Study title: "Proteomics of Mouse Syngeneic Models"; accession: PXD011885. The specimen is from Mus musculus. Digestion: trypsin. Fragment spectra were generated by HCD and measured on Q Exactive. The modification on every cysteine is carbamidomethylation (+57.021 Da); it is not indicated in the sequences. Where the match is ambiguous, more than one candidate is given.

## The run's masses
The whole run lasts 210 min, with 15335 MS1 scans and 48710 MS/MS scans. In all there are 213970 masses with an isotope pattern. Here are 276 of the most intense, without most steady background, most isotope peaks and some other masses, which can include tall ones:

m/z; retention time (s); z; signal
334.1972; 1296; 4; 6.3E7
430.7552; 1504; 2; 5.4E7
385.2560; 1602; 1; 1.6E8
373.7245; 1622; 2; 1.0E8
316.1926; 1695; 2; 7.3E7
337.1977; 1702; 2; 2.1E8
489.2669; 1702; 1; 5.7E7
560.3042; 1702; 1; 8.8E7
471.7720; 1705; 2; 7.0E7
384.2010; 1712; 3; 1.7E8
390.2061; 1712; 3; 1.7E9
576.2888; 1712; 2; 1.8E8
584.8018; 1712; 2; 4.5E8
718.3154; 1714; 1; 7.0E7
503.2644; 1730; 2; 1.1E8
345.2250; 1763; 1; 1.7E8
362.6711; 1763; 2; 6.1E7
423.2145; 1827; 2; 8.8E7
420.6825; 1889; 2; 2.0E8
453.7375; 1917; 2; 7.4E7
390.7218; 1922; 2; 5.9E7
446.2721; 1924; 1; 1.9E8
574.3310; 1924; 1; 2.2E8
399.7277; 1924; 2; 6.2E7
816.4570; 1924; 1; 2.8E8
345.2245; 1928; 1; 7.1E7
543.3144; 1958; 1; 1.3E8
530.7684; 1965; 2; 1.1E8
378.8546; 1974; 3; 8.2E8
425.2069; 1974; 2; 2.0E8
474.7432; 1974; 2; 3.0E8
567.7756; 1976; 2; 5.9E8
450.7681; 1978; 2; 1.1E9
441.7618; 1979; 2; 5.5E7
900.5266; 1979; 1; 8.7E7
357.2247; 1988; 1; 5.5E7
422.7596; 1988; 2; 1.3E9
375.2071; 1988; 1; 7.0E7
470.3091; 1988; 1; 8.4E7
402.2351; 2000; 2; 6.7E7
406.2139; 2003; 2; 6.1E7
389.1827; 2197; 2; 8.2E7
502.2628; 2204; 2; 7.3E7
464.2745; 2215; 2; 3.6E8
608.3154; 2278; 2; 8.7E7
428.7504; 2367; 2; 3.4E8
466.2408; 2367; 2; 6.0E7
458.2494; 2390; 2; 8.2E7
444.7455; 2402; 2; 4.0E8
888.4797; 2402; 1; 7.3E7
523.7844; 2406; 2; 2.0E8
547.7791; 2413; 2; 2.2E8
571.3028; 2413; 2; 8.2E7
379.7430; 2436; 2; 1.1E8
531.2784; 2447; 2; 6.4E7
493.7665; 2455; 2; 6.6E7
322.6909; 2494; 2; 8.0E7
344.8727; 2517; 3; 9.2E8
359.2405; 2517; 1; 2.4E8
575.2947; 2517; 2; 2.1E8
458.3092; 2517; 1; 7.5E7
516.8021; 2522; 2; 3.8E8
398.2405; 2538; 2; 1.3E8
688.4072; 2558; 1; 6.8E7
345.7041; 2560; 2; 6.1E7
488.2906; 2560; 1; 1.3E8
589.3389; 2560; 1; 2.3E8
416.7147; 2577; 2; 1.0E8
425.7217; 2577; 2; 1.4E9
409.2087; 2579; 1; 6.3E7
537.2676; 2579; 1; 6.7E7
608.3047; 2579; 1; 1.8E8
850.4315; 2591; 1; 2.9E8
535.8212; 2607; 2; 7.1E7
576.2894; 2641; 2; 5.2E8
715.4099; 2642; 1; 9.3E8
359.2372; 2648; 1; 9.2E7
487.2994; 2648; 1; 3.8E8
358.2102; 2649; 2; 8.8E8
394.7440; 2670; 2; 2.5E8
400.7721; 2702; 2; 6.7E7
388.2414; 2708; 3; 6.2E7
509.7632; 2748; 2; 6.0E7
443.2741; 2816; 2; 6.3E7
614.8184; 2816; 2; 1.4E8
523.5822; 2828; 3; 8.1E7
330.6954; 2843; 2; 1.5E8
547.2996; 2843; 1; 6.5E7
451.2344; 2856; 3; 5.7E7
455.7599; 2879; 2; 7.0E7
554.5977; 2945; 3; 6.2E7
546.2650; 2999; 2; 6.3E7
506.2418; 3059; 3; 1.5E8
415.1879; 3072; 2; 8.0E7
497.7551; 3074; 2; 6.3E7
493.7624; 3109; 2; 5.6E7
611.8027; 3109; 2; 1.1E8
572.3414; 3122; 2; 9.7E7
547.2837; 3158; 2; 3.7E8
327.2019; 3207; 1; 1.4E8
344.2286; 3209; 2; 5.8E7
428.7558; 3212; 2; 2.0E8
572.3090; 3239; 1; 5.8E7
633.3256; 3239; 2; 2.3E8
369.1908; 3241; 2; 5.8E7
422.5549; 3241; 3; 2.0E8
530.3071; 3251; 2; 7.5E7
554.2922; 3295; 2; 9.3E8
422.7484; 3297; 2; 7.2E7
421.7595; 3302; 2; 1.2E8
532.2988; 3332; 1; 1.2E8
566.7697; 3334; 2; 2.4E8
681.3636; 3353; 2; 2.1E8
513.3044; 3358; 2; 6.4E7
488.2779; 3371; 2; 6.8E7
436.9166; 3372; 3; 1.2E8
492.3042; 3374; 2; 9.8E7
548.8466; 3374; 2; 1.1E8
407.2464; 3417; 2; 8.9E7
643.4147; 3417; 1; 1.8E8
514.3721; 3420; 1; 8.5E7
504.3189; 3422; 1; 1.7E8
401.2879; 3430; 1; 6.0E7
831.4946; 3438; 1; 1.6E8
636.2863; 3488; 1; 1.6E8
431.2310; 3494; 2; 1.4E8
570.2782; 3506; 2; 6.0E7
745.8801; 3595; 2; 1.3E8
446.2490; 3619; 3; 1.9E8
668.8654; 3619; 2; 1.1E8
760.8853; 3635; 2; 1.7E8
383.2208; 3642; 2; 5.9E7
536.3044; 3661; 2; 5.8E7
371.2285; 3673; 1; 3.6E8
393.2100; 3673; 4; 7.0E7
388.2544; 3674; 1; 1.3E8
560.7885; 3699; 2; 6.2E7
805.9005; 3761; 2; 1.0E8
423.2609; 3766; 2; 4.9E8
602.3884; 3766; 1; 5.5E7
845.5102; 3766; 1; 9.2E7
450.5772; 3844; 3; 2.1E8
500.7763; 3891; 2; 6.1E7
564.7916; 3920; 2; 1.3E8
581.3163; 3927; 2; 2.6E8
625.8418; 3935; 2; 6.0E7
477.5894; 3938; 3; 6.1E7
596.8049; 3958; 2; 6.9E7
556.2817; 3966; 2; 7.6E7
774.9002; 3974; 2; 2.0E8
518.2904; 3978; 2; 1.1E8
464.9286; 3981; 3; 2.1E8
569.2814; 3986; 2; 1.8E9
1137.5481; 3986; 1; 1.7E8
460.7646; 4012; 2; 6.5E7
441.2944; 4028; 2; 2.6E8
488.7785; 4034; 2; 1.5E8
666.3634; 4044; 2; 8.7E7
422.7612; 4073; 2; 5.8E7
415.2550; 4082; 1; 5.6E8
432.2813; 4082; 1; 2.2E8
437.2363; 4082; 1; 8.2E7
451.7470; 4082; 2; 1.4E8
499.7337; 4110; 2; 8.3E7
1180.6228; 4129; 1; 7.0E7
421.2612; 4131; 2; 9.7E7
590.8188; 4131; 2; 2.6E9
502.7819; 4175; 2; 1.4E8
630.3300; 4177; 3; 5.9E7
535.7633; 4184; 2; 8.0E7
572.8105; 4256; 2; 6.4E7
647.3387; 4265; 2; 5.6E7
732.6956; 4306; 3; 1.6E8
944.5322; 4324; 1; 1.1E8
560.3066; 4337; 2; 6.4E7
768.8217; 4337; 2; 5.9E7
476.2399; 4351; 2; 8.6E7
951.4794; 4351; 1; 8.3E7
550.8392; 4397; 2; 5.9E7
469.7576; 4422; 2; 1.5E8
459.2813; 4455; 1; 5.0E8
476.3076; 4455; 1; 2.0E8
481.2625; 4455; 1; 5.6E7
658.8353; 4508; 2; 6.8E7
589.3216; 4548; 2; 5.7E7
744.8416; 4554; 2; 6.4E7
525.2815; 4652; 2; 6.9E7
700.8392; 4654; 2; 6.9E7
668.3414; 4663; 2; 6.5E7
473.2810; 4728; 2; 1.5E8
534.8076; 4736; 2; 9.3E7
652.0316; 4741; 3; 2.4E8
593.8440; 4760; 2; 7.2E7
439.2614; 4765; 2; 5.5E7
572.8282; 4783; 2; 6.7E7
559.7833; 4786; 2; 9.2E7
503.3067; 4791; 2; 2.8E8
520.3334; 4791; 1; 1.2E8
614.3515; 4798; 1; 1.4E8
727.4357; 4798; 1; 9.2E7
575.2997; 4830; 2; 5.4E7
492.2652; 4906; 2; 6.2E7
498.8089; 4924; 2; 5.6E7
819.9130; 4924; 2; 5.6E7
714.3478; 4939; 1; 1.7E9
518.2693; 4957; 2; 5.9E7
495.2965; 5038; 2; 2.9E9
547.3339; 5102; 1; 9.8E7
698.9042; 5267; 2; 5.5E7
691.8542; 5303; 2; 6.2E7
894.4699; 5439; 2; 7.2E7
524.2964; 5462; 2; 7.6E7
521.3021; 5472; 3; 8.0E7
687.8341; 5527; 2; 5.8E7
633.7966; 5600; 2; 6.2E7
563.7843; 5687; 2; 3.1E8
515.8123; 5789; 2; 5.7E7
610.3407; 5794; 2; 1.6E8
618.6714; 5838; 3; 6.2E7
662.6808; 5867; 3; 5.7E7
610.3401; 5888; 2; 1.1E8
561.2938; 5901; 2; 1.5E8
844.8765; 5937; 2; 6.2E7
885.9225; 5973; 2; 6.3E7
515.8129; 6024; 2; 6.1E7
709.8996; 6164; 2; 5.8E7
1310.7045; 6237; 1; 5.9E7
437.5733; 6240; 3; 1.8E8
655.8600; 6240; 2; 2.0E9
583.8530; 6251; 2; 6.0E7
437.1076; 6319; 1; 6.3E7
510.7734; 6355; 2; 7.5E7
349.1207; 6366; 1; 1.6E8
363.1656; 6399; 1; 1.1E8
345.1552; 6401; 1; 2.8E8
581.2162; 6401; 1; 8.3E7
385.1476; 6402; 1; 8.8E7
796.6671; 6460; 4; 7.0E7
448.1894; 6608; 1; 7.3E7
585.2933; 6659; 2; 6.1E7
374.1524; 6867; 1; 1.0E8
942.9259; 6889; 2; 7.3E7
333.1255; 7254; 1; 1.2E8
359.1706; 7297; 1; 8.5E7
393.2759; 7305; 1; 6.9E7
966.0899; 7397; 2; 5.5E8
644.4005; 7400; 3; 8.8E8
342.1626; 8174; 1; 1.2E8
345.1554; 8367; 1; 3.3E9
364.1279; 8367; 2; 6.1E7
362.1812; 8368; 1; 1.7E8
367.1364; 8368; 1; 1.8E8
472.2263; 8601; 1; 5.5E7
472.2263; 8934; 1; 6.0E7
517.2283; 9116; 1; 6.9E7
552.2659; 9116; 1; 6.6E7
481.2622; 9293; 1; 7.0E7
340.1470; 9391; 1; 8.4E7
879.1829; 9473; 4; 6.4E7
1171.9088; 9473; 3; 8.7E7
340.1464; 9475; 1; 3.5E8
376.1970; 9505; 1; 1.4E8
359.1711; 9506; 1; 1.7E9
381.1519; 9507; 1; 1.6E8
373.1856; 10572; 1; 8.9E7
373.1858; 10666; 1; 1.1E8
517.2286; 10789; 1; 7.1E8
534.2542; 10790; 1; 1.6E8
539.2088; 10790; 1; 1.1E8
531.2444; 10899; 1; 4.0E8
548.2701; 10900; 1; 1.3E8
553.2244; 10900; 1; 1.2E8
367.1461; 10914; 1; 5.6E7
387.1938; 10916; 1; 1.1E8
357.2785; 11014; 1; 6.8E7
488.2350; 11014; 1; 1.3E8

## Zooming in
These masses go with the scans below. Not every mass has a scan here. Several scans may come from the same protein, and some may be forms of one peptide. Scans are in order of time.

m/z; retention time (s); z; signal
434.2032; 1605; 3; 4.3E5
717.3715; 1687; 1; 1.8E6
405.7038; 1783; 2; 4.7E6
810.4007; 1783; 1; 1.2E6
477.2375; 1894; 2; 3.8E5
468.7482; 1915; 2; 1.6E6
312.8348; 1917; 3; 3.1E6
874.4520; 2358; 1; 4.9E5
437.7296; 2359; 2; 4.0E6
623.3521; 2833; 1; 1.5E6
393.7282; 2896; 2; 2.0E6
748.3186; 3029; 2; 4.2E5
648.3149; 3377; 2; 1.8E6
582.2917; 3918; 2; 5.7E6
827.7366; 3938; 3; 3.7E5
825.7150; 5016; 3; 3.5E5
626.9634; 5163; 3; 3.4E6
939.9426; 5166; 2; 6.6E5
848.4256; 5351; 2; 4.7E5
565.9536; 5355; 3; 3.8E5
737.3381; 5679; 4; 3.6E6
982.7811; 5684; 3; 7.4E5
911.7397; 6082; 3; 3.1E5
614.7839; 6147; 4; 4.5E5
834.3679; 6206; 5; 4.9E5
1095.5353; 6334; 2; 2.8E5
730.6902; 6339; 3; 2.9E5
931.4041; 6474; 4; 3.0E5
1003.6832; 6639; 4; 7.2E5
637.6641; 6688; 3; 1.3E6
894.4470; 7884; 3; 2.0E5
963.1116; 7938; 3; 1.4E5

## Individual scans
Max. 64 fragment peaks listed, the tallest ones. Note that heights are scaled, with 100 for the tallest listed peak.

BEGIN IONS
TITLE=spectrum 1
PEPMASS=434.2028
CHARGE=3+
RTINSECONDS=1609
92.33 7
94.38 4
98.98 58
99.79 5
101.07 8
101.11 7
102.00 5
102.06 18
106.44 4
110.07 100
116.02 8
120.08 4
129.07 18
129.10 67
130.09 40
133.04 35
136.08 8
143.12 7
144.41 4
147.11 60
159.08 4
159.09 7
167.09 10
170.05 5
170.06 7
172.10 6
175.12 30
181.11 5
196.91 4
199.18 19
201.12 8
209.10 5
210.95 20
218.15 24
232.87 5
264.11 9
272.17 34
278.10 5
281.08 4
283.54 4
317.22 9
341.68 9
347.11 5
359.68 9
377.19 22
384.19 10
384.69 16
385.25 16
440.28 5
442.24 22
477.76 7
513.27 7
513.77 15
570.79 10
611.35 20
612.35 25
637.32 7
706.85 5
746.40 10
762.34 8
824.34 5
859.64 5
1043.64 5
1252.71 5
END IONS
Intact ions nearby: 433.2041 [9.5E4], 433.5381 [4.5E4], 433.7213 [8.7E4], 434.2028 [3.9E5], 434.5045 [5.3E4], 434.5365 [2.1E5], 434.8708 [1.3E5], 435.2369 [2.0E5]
ID: CDAAHAQTEVAK (confidence 0.99)
From: Mitochondrial import receptor subunit TOM70 (Tomm70, Q9CZW5)
Identified fragments: 147.11 is y1 | 218.15 is y2 | 317.22 is y3 | 746.40 is y7 | 442.24 is y8²⁺ | 477.76 is y9²⁺ | 513.27 is y10²⁺ | 570.79 is y11²⁺ | 347.11 is b3 | 278.10 is b5²⁺ | 129.10 is y1-H2O | 130.09 is y1-NH3 | 201.12 is y2-NH3 | 133.04 is a1 | 101.07 is imm. Q | 101.11 is imm. K | 102.06 is imm. E | 110.07 is imm. H

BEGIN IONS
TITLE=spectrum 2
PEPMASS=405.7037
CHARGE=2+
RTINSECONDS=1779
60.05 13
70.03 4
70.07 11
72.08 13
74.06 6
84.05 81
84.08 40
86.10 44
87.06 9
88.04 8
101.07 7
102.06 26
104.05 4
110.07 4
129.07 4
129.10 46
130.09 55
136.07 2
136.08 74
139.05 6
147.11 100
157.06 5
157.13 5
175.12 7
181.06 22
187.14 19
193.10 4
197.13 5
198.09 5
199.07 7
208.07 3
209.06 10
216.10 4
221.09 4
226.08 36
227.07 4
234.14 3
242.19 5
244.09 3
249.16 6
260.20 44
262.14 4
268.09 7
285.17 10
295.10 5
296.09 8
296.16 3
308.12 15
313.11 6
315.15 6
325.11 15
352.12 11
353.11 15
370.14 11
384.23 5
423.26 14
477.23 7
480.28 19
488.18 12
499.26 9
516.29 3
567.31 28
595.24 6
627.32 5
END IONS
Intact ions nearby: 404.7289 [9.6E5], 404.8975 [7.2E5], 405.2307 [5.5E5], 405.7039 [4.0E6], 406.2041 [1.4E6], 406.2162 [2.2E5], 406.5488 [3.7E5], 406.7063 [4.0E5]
ID: ENSGYLK (confidence 0.99)
From: Mitochondrial import receptor subunit TOM70 (Tomm70, Q9CZW5)
Identified fragments: 147.11 is y1 | 260.20 is y2 | 423.26 is y3 | 480.28 is y4 | 567.31 is y5 | 244.09 is b2 | 129.10 is y1-H2O | 130.09 is y1-NH3 | 242.19 is y2-H2O | 226.08 is b2-H2O | 227.07 is b2-NH3 | 313.11 is b3-H2O | 370.14 is b4-H2O | 102.06 is a1 | 216.10 is a2 | 193.10 is int(GY-CO) | 221.09 is int(GY) | 308.12 is int(SGY) | 60.05 is imm. S | 84.05 is imm. E-H2O | 84.08 is imm. K-NH3 | 86.10 is imm. L/I | 87.06 is imm. N | 136.08 is imm. Y

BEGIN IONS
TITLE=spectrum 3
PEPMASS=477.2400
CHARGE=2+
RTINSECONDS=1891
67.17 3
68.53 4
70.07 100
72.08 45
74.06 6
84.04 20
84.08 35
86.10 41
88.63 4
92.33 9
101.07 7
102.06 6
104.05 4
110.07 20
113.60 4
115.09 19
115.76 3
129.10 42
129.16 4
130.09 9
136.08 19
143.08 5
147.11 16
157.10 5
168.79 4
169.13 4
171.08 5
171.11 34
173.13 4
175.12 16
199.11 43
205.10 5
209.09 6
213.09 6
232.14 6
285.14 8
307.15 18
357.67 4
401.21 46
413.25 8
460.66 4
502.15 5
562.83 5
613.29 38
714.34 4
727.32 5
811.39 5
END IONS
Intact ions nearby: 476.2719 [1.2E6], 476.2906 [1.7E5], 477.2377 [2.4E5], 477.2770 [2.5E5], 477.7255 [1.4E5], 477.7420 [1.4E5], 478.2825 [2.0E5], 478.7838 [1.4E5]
ID: AAPTPDPER (confidence 0.99)
From: U7 snRNA-associated Sm-like protein LSm11 (Lsm11, Q8BUV6)
Identified fragments: 175.12 is y1 | 401.21 is y3 | 613.29 is y5 | 307.15 is y5²⁺ | 714.34 is y6 | 357.67 is y6²⁺ | 811.39 is y7 | 143.08 is b2 | 115.09 is a2 | 70.07 is imm. P | 74.06 is imm. T | 84.04 is imm. E-H2O | 102.06 is imm. E

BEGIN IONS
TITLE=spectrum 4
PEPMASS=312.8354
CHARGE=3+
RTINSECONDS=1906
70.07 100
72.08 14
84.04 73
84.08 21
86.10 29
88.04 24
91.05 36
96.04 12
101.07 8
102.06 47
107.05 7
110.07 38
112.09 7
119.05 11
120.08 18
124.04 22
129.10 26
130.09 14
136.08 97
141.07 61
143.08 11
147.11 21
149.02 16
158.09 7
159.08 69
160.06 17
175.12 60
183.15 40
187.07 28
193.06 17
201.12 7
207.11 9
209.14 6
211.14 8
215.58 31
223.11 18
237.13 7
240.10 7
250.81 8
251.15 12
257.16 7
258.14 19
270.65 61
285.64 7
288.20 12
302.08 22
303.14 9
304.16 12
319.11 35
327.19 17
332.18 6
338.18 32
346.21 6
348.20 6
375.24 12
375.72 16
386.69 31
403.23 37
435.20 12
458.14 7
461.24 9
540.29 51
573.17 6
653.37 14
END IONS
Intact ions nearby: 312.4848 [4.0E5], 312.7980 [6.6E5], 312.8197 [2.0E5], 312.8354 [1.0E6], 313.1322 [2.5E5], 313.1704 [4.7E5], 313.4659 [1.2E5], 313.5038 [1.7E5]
ID: GEPLHVER (confidence 0.99)
From: Tumor-associated calcium signal transducer 2 (Tacstd2, Q8BGV3)
Identified fragments: 175.12 is y1 | 304.16 is y2 | 403.23 is y3 | 540.29 is y4 | 270.65 is y4²⁺ | 653.37 is y5 | 327.19 is y5²⁺ | 375.72 is y6²⁺ | 250.81 is y6³⁺ | 187.07 is b2 | 158.09 is y1-NH3 | 159.08 is a2 | 348.20 is int(PLH) | 70.07 is imm. P | 72.08 is imm. V | 84.04 is imm. E-H2O | 86.10 is imm. L/I | 102.06 is imm. E | 110.07 is imm. H | 112.09 is imm. R-NH3

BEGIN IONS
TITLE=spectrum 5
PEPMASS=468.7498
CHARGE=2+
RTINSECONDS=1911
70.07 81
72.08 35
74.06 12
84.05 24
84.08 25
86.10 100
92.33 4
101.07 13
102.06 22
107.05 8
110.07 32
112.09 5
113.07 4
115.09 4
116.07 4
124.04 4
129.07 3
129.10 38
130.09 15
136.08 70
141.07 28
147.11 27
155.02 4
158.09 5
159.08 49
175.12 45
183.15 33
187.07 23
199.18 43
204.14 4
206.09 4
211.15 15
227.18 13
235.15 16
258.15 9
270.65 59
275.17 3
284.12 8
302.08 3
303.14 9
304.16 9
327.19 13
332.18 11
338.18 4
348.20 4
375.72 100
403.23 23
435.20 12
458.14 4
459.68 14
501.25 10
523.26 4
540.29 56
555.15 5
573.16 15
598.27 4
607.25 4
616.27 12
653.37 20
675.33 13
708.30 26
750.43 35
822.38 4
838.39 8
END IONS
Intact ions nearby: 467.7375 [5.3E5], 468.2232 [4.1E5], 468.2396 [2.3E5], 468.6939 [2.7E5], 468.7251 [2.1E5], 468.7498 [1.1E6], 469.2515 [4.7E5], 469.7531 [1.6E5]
Same neutral mass as scan 4, in a different charge state and at about the same time. Recurring here: that scan's y1, y2, y3, y4, y4²⁺, y5, y5²⁺ and y6²⁺.
ID: GEPLHVER (confidence 0.99)
From: Tumor-associated calcium signal transducer 2 (Tacstd2, Q8BGV3)
Identified fragments: 175.12 is y1 | 304.16 is y2 | 403.23 is y3 | 540.29 is y4 | 270.65 is y4²⁺ | 653.37 is y5 | 327.19 is y5²⁺ | 750.43 is y6 | 375.72 is y6²⁺ | 187.07 is b2 | 284.12 is b3 | 158.09 is y1-NH3 | 523.26 is y4-NH3 | 159.08 is a2 | 183.15 is int(PL-CO) | 211.15 is int(PL) | 348.20 is int(PLH) | 70.07 is imm. P | 72.08 is imm. V | 84.05 is imm. E-H2O | 86.10 is imm. L/I | 102.06 is imm. E | 110.07 is imm. H | 112.09 is imm. R-NH3

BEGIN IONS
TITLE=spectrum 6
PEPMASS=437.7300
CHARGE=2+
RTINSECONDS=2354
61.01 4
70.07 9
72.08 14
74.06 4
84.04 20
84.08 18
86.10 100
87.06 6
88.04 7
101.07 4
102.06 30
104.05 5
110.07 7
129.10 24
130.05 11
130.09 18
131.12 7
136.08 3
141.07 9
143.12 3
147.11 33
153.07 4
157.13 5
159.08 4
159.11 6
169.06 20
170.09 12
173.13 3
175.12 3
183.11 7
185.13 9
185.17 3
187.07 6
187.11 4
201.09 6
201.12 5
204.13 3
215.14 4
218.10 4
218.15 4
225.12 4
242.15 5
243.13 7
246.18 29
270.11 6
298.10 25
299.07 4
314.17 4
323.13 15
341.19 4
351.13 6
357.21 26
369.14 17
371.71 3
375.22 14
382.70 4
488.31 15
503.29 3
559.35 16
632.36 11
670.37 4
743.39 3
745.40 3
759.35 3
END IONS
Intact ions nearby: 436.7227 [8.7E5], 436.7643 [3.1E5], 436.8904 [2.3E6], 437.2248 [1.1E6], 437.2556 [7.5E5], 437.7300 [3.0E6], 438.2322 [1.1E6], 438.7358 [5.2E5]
ID: EGEALEVK (confidence 0.99)
From: Mitochondrial import receptor subunit TOM70 (Tomm70, Q9CZW5)
Identified fragments: 147.11 is y1 | 246.18 is y2 | 375.22 is y3 | 488.31 is y4 | 559.35 is y5 | 187.07 is b2 | 129.10 is y1-H2O | 130.09 is y1-NH3 | 357.21 is y3-H2O | 670.37 is y6-H2O | 169.06 is b2-H2O | 298.10 is b3-H2O | 369.14 is b4-H2O | 102.06 is a1 | 159.08 is a2 | 157.13 is int(AL-CO) | 185.13 is int(AL) | 201.09 is int(EA) | 215.14 is int(LE-CO) | 225.12 is int(LE-H2O) | 243.13 is int(LE) | 314.17 is int(EAL) | 72.08 is imm. V | 84.04 is imm. E-H2O | 84.08 is imm. K-NH3 | 86.10 is imm. L/I

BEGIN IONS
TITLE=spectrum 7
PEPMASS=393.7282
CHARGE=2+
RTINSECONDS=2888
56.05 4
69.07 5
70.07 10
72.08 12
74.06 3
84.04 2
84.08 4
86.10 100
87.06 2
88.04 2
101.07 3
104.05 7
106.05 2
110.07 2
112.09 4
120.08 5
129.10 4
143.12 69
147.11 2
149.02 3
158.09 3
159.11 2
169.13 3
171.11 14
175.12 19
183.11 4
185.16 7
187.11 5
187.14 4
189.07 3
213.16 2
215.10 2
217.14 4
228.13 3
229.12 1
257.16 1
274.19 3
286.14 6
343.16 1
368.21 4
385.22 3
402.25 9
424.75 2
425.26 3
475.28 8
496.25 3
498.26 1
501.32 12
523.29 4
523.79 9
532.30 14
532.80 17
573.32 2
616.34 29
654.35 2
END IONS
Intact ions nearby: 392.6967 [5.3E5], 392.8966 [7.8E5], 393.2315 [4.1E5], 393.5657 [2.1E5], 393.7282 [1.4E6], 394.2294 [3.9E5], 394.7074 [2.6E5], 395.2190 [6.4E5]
ID: GLDVQVR (confidence 0.99)
From: Tumor-associated calcium signal transducer 2 (Tacstd2, Q8BGV3)
Identified fragments: 175.12 is y1 | 274.19 is y2 | 402.25 is y3 | 501.32 is y4 | 616.34 is y5 | 171.11 is b2 | 286.14 is b3 | 158.09 is y1-NH3 | 257.16 is y2-NH3 | 143.12 is a2 | 187.11 is int(DV-CO) | 215.10 is int(DV) | 228.13 is int(VQ) | 229.12 is int(LD) | 343.16 is int(DVQ) | 72.08 is imm. V | 84.04 is imm. Q-NH3 | 86.10 is imm. L/I | 88.04 is imm. D | 101.07 is imm. Q | 112.09 is imm. R-NH3

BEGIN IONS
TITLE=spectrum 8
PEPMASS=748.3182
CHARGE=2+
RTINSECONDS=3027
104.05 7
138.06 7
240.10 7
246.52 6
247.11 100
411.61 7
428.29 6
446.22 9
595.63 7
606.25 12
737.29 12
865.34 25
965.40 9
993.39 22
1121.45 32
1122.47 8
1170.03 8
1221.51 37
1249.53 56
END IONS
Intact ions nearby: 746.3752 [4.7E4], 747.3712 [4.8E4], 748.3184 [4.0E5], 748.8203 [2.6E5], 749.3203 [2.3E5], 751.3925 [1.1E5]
ID: RGTMCMQQQQPM (confidence 0.99)
From: Mitochondrial import receptor subunit TOM70 (Tomm70, Q9CZW5)
Identified fragments: 247.11 is y2 | 446.22 is b4 | 606.25 is b5 | 737.29 is b6 | 865.34 is b7 | 993.39 is b8 | 1121.45 is b9 | 1249.53 is b10 | 104.05 is imm. M

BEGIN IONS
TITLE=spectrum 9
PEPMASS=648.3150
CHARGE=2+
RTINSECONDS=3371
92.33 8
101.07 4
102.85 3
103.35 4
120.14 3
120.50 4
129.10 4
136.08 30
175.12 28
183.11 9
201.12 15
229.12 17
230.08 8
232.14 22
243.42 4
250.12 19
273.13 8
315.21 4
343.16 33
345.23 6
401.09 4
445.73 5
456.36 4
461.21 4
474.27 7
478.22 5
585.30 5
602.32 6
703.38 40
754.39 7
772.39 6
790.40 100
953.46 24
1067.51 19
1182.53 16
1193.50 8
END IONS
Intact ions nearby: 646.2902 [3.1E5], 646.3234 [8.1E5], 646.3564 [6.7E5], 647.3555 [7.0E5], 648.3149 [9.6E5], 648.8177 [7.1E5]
ID: LDNYSTQELGR (confidence 0.99)
From: 5'-nucleotidase (Nt5e, Q61503)
Identified fragments: 175.12 is y1 | 232.14 is y2 | 345.23 is y3 | 474.27 is y4 | 602.32 is y5 | 703.38 is y6 | 790.40 is y7 | 953.46 is y8 | 1067.51 is y9 | 1182.53 is y10 | 229.12 is b2 | 343.16 is b3 | 585.30 is y5-NH3 | 772.39 is y7-H2O | 201.12 is a2 | 230.08 is int(DN) | 101.07 is imm. Q | 136.08 is imm. Y

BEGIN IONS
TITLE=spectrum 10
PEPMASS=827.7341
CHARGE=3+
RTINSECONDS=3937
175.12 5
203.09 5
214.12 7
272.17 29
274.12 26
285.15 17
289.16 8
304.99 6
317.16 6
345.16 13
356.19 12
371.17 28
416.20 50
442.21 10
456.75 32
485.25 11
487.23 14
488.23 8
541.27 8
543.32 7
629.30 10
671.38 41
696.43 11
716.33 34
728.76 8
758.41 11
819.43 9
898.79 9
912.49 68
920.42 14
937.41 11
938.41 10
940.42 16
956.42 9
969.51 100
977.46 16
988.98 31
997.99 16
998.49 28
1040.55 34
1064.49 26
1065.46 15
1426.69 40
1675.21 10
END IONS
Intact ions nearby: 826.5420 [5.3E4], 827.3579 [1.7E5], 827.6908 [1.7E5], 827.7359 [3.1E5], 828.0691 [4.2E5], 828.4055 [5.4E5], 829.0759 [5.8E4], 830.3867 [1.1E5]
ID: MAAAAAPGSGNGVGGGGGTAGPGSGAGTLPR (confidence 0.99)
From: Mitochondrial import receptor subunit TOM70 (Tomm70, Q9CZW5)
Identified fragments: 175.12 is y1 | 272.17 is y2 | 543.32 is y5 | 671.38 is y7 | 758.41 is y8 | 912.49 is y10 | 456.75 is y10²⁺ | 969.51 is y11 | 485.25 is y11²⁺ | 1040.55 is y12 | 1426.69 is y18 | 997.99 is y25²⁺ | 203.09 is b2 | 274.12 is b3 | 345.16 is b4 | 416.20 is b5 | 487.23 is b6 | 956.42 is b12 | 988.98 is y25-H2O²⁺ | 938.41 is b12-H2O | 317.16 is a4 | 214.12 is int(AAA) | 285.15 is int(AAAA) | 998.49 is y25²⁺ isotope

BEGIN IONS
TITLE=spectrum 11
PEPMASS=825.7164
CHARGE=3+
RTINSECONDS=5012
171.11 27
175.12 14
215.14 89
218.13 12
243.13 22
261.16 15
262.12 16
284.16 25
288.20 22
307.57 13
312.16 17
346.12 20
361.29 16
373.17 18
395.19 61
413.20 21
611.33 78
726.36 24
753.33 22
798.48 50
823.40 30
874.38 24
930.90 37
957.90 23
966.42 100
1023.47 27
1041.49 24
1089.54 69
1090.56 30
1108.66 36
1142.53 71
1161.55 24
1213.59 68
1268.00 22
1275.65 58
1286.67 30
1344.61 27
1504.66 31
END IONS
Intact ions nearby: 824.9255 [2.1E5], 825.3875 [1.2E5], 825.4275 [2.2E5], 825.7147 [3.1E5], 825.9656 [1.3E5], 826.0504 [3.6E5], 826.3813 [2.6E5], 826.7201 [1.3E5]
ID: EISTLANNQCMATESVDHELGR (confidence 0.99)
From: Histone-lysine N-methyltransferase EHMT1 (Ehmt1, Q5DW34)
Identified fragments: 175.12 is y1 | 611.33 is y5 | 726.36 is y6 | 1041.49 is y9 | 1142.53 is y10 | 1213.59 is y11 | 1344.61 is y12 | 1504.66 is y13 | 930.90 is y16²⁺ | 966.42 is y17²⁺ | 243.13 is b2 | 1023.47 is y9-H2O | 957.90 is y17-NH3²⁺ | 312.16 is b3-H2O | 413.20 is b4-H2O | 215.14 is a2 | 171.11 is int(LG)

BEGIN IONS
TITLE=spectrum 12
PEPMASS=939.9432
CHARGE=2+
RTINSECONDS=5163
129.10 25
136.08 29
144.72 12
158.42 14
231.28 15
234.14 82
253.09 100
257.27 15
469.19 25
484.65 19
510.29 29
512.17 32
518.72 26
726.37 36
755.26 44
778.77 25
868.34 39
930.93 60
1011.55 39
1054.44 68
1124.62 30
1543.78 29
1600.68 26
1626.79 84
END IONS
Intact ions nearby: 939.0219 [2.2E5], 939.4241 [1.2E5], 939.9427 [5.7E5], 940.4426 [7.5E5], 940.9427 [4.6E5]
ID: HDSGDQDISVVSEYISK (confidence 0.99)
From: 5'-nucleotidase (Nt5e, Q61503)
Identified fragments: 234.14 is y2 | 510.29 is y4 | 726.37 is y6 | 1011.55 is y9 | 1124.62 is y10 | 1626.79 is y15 | 253.09 is b2 | 512.17 is b5 | 755.26 is b7 | 868.34 is b8 | 1054.44 is b10 | 129.10 is y1-H2O | 469.19 is b9-H2O²⁺ | 518.72 is b10-H2O²⁺ | 930.93 is precursor-H2O²⁺ | 136.08 is imm. Y

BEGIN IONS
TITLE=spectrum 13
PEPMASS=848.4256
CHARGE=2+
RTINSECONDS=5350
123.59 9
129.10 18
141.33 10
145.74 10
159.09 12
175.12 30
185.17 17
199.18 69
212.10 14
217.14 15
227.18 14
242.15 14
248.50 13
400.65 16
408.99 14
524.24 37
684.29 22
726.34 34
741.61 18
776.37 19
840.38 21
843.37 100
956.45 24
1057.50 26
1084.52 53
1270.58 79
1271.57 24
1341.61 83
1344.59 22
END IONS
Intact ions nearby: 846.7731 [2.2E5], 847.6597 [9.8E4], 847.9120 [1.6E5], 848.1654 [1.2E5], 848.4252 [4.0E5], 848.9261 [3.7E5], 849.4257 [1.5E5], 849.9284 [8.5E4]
ID: LIQAGEQLGFDYGER (confidence 0.99)
From: Histone-lysine N-methyltransferase EHMT1 (Ehmt1, Q5DW34)
Identified fragments: 175.12 is y1 | 524.24 is y4 | 843.37 is y7 | 956.45 is y8 | 1084.52 is y9 | 1270.58 is y11 | 1341.61 is y12 | 227.18 is b2 | 726.34 is y13-H2O²⁺ | 199.18 is a2

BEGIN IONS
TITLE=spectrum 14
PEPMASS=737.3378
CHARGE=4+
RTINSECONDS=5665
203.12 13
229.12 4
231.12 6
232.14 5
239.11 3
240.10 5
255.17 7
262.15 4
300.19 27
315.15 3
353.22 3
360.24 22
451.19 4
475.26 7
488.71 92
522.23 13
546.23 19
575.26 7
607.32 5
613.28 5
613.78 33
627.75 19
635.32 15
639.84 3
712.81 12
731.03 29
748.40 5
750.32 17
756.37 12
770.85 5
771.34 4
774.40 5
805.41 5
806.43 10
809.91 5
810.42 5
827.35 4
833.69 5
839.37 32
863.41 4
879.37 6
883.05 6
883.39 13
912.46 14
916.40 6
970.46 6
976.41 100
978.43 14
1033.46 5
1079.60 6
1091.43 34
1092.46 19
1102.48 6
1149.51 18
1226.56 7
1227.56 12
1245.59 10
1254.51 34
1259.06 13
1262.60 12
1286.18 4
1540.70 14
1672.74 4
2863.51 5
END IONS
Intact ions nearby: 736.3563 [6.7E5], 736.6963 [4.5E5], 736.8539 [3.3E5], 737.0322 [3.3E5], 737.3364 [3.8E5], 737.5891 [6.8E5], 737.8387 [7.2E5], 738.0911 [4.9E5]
ID: SLVMPSEHAILDNDGLYDPECDDKGR (confidence 0.99)
From: Tumor-associated calcium signal transducer 2 (Tacstd2, Q8BGV3)
Identified fragments: 232.14 is y2 | 360.24 is y3 | 475.26 is y4 | 750.32 is y6 | 879.37 is y7 | 976.41 is y8 | 488.71 is y8²⁺ | 1091.43 is y9 | 546.23 is y9²⁺ | 1254.51 is y10 | 627.75 is y10²⁺ | 712.81 is y12²⁺ | 827.35 is y14²⁺ | 1033.46 is y18²⁺ | 839.37 is y22³⁺ | 883.05 is y23³⁺ | 300.19 is b3 | 863.41 is b8-H2O | 1227.56 is b22-H2O²⁺ | 203.12 is int(VM-CO) | 229.12 is int(LD) | 231.12 is int(VM) | 451.19 is int(PSEH) | 522.23 is int(PSEHA) | 635.32 is int(PSEHAI) | 883.39 is y23³⁺ isotope

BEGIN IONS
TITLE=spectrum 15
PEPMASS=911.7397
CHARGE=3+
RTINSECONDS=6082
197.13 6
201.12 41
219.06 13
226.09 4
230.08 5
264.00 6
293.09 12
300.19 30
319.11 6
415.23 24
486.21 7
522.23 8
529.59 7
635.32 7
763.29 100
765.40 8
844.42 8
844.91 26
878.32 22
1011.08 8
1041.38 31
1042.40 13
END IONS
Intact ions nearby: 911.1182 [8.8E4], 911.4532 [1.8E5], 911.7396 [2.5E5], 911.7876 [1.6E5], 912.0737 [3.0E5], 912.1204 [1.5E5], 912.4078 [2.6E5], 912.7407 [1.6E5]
Relative to scan 14, this peptide measures about 213.12 Da lighter. Shared peaks include that scan's b3. Shifted by that mass: scan 14's y8 to 763.29 (y6 here), y9 to 878.32 (y7 here), y10 to 1041.38 (y8 here).
ID: SLVMPSEHAILDNDGLYDPECDDK (confidence 0.60) or anything else (confidence 0.40)
From: Tumor-associated calcium signal transducer 2 (Tacstd2, Q8BGV3), if the peptide is right
Identified fragments: 763.29 is y6 | 878.32 is y7 | 1041.38 is y8 | 201.12 is b2 | 300.19 is b3 | 230.08 is int(DN) | 522.23 is int(PSEHA)

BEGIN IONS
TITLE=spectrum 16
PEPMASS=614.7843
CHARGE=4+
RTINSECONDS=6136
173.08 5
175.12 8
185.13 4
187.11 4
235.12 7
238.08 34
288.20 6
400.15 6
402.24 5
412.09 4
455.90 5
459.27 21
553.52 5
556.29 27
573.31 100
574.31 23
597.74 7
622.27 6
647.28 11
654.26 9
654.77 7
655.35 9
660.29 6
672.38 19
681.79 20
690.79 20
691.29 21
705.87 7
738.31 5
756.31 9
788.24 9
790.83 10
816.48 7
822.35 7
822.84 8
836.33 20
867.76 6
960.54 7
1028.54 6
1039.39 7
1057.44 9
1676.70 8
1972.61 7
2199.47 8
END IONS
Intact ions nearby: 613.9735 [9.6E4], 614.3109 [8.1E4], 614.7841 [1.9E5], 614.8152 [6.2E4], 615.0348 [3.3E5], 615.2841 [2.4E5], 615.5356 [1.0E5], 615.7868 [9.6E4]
ID: HPDEMFWNHVSMCIVNGGGIR (confidence 0.99)
From: 5'-nucleotidase (Nt5e, Q61503)
Identified fragments: 175.12 is y1 | 288.20 is y2 | 402.24 is y4 | 459.27 is y5 | 573.31 is y6 | 672.38 is y7 | 235.12 is b2 | 597.74 is b9²⁺ | 647.28 is b10²⁺ | 690.79 is b11²⁺ | 756.31 is b12²⁺ | 836.33 is b13²⁺ | 556.29 is y6-NH3 | 655.35 is y7-NH3 | 1039.39 is b8-H2O | 681.79 is b11-H2O²⁺ | 187.11 is int(VS) | 691.29 is b11²⁺ isotope

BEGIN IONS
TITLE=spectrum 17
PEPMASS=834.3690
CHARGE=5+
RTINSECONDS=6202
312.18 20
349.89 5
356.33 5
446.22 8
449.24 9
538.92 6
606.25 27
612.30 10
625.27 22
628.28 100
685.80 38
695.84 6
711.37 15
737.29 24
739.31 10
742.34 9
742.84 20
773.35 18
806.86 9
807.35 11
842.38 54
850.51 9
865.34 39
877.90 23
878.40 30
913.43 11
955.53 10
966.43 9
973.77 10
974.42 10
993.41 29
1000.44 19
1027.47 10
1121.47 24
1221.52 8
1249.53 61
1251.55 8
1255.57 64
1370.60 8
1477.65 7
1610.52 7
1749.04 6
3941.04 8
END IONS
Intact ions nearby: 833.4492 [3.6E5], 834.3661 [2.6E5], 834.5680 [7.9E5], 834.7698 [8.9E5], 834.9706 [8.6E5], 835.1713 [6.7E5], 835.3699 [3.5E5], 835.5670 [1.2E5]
Against scan 8, this peptide measures about 2672.19 Da heavier. Recurring here: scan 8's b4, b5, b6, b7, b8, b9 and b10.
ID: RGTMCMQQQQPMLSTQDFNMAAEIDPMNSDVYHHR (confidence 0.99)
From: Mitochondrial import receptor subunit TOM70 (Tomm70, Q9CZW5)
Identified fragments: 312.18 is y2 | 449.24 is y3 | 612.30 is y4 | 711.37 is y5 | 913.43 is y7 | 1027.47 is y8 | 1255.57 is y10 | 628.28 is y10²⁺ | 1370.60 is y11 | 685.80 is y11²⁺ | 742.34 is y12²⁺ | 806.86 is y13²⁺ | 842.38 is y14²⁺ | 877.90 is y15²⁺ | 1000.44 is y17²⁺ | 973.77 is y25³⁺ | 446.22 is b4 | 606.25 is b5 | 737.29 is b6 | 865.34 is b7 | 993.41 is b8 | 1121.47 is b9 | 1249.53 is b10 | 625.27 is b10²⁺ | 739.31 is b12²⁺ | 878.40 is y15²⁺ isotope

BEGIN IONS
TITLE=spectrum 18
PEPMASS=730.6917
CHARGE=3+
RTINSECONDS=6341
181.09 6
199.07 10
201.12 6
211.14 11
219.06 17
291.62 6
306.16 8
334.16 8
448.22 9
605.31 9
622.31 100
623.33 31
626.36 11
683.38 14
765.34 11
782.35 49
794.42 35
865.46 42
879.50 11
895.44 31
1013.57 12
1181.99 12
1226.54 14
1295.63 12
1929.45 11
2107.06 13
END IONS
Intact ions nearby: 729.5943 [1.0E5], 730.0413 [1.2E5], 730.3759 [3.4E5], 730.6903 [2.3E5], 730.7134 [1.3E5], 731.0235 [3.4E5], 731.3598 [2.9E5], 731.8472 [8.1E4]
ID: IPIPCVNAVDSELCPTNYK (confidence 0.90)
From: Histone-lysine N-methyltransferase EHMT1 (Ehmt1, Q5DW34)
Identified fragments: 622.31 is y5 | 782.35 is y6 | 895.44 is y7 | 448.22 is y7²⁺ | 1226.54 is y10 | 211.14 is b2 | 794.42 is b7 | 865.46 is b8 | 1295.63 is b12

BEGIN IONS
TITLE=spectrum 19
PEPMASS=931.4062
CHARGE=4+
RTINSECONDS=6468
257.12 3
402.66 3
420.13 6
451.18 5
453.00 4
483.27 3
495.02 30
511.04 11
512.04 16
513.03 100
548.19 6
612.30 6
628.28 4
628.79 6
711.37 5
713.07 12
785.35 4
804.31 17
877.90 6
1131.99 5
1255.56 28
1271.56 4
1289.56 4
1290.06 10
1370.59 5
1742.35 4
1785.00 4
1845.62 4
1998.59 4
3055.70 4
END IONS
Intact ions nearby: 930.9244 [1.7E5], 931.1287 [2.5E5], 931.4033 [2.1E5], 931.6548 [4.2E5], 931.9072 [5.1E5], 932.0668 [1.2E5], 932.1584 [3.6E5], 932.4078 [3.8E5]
Relative to scan 17, this peptide measures about 445.21 Da lighter. Shared peaks include scan 17's y4, y5, y10, y10²⁺, y11 and y15²⁺. Shifted by that mass: scan 17's b7 to 420.13 (b3 here), b8 to 548.19 (b4 here), b10 to 804.31 (b6 here).
ID: CMQQQQPMLSTQDFNMAAEIDPMNSDVYHHR (confidence 0.90)
From: Mitochondrial import receptor subunit TOM70 (Tomm70, Q9CZW5)
Identified fragments: 612.30 is y4 | 711.37 is y5 | 1255.56 is y10 | 628.28 is y10²⁺ | 1370.59 is y11 | 877.90 is y15²⁺ | 1289.56 is y22²⁺ | 420.13 is b3 | 548.19 is b4 | 804.31 is b6 | 1290.06 is y22²⁺ isotope

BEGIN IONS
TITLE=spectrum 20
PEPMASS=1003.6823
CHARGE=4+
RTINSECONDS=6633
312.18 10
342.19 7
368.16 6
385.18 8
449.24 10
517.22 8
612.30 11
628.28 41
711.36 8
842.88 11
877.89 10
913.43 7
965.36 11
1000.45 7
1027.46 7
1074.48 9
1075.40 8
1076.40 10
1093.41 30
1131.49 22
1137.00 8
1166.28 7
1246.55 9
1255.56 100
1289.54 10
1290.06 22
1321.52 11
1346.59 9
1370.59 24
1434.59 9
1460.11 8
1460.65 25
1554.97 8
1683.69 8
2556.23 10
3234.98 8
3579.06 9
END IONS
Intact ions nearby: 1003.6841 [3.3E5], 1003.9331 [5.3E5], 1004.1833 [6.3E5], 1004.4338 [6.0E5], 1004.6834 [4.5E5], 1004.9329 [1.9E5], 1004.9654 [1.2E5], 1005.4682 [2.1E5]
Against scan 17, the neutral mass is about 156.11 Da lighter. Shared peaks include scan 17's y5, y7, y8, y10, y10²⁺, y11, y15²⁺ and y17²⁺. Moved by the same mass: that scan's b9 to 965.36 (b8 here), b10 to 1093.41 (b9 here).
ID: GTMCMQQQQPMLSTQDFNMAAEIDPMNSDVYHHR (confidence 0.90)
From: Mitochondrial import receptor subunit TOM70 (Tomm70, Q9CZW5)
Identified fragments: 312.18 is y2 | 449.24 is y3 | 612.30 is y4 | 711.36 is y5 | 913.43 is y7 | 1027.46 is y8 | 1255.56 is y10 | 628.28 is y10²⁺ | 1370.59 is y11 | 877.89 is y15²⁺ | 1000.45 is y17²⁺ | 1131.49 is y19²⁺ | 1289.54 is y22²⁺ | 965.36 is b8 | 1093.41 is b9 | 1321.52 is b11 | 1434.59 is b12 | 1075.40 is b9-H2O | 1076.40 is b9-NH3 | 342.19 is int(PML) | 385.18 is int(QQQ)

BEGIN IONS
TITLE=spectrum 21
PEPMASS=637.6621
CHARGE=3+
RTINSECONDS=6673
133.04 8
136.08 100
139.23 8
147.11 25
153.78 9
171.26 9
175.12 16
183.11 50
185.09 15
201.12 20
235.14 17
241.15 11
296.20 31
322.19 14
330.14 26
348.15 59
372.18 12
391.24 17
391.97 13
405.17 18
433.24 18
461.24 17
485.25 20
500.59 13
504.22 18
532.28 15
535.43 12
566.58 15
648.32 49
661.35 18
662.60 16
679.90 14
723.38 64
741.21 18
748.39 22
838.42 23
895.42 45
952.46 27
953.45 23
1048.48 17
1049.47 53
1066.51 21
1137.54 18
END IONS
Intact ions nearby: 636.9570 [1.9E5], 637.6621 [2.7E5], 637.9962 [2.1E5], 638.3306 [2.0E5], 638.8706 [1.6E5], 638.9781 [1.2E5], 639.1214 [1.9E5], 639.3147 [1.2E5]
ID: VTLPSYLANGGDGFQMIK (confidence 0.99)
From: 5'-nucleotidase (Nt5e, Q61503)
Identified fragments: 147.11 is y1 | 391.24 is y3 | 723.38 is y6 | 838.42 is y7 | 895.42 is y8 | 952.46 is y9 | 1066.51 is y10 | 1137.54 is y11 | 201.12 is b2 | 661.35 is b6 | 1048.48 is y10-H2O | 1049.47 is y10-NH3 | 183.11 is b2-H2O | 296.20 is b3-H2O | 185.09 is int(PS) | 330.14 is int(PSY-H2O) | 348.15 is int(PSY) | 461.24 is int(LPSY) | 532.28 is int(PSYLA) | 136.08 is imm. Y

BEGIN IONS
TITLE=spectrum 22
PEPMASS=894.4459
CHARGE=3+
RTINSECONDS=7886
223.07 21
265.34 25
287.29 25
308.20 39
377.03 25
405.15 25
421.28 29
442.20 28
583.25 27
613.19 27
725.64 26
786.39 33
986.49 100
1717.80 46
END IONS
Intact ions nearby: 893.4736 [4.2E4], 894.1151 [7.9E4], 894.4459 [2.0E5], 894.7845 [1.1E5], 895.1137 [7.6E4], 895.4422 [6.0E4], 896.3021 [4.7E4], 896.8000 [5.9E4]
ID: LPPIPYPNAPCFNNVAEYESFLK with an M+1 precursor (confidence 0.60) or anything else (confidence 0.40)
From: U7 snRNA-associated Sm-like protein LSm11 (Lsm11, Q8BUV6), if the peptide is right
Identified fragments: 786.39 is y6 | 986.49 is y8 | 1717.80 is y14 | 308.20 is b3 | 421.28 is b4

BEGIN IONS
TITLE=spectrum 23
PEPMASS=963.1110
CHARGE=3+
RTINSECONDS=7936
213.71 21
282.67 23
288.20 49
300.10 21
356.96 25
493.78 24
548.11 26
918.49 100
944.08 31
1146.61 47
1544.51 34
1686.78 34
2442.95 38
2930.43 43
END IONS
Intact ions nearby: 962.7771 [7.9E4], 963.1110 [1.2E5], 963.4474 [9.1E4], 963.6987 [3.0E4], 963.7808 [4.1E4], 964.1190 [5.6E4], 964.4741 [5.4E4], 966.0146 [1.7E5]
ID: SSPGSMEQAALGDSAGYMEVSLDSLDLR with an M+1 precursor (confidence 0.60) or anything else (confidence 0.40)
From: Histone-lysine N-methyltransferase EHMT1 (Ehmt1, Q5DW34), if the peptide is right
Identified fragments: 288.20 is y2 | 918.49 is y8 | 1146.61 is y10

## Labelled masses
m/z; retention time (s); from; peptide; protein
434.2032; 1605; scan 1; CDAAHAQTEVAK; Tomm70
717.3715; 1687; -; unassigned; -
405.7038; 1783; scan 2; ENSGYLK; Tomm70
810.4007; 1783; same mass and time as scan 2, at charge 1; ENSGYLK; Tomm70
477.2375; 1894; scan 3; AAPTPDPER; Lsm11
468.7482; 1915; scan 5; GEPLHVER; Tacstd2
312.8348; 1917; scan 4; GEPLHVER; Tacstd2
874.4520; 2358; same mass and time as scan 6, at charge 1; EGEALEVK; Tomm70
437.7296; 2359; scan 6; EGEALEVK; Tomm70
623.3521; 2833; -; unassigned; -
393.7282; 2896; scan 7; GLDVQVR; Tacstd2
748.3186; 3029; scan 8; RGTMCMQQQQPM; Tomm70
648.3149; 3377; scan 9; LDNYSTQELGR; Nt5e
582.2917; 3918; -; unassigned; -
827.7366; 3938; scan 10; MAAAAAPGSGNGVGGGGGTAGPGSGAGTLPR; Tomm70
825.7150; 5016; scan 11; EISTLANNQCMATESVDHELGR; Ehmt1
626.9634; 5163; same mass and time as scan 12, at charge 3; HDSGDQDISVVSEYISK; Nt5e
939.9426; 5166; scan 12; HDSGDQDISVVSEYISK; Nt5e
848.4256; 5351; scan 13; LIQAGEQLGFDYGER; Ehmt1
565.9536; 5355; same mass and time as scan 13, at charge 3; LIQAGEQLGFDYGER; Ehmt1
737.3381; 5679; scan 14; SLVMPSEHAILDNDGLYDPECDDKGR; Tacstd2
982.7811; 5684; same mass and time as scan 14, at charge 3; SLVMPSEHAILDNDGLYDPECDDKGR; Tacstd2
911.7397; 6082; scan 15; SLVMPSEHAILDNDGLYDPECDDK (uncertain); Tacstd2, if the peptide is right
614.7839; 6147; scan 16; HPDEMFWNHVSMCIVNGGGIR; Nt5e
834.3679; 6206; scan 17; RGTMCMQQQQPMLSTQDFNMAAEIDPMNSDVYHHR; Tomm70
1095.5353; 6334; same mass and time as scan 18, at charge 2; IPIPCVNAVDSELCPTNYK; Ehmt1
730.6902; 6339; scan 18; IPIPCVNAVDSELCPTNYK; Ehmt1
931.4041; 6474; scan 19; CMQQQQPMLSTQDFNMAAEIDPMNSDVYHHR; Tomm70
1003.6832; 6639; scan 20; GTMCMQQQQPMLSTQDFNMAAEIDPMNSDVYHHR; Tomm70
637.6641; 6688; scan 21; VTLPSYLANGGDGFQMIK; Nt5e
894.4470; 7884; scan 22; LPPIPYPNAPCFNNVAEYESFLK with an M+1 precursor (uncertain); Lsm11, if the peptide is right
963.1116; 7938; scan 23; SSPGSMEQAALGDSAGYMEVSLDSLDLR with an M+1 precursor (uncertain); Ehmt1, if the peptide is right

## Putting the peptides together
- Scans 1, 2, 6, 8, 10, 17, 19 and 20: 8 peptides of Mitochondrial import receptor subunit TOM70 (Tomm70, Q9CZW5). These scans cover residues 11-41, 289-303, 376-410 and 591-602 of its 611 residues.
- Scans 4, 5, 7 and 14: 3 peptides of Tumor-associated calcium signal transducer 2 (Tacstd2, Q8BGV3). These scans cover residues 82-107 and 235-249 of its 317 residues. Scan 15 may belong here too.
- Scans 9, 12, 16 and 21: 4 peptides of 5'-nucleotidase (Nt5e, Q61503). These scans cover residues 333-343, 377-397, 497-514 and 520-536 of its 576 residues.
- Scans 11, 13 and 18: 3 peptides of Histone-lysine N-methyltransferase EHMT1 (Ehmt1, Q5DW34). These scans cover residues 531-552, 1019-1037 and 1229-1243 of its 1296 residues. Scan 23 may belong here too.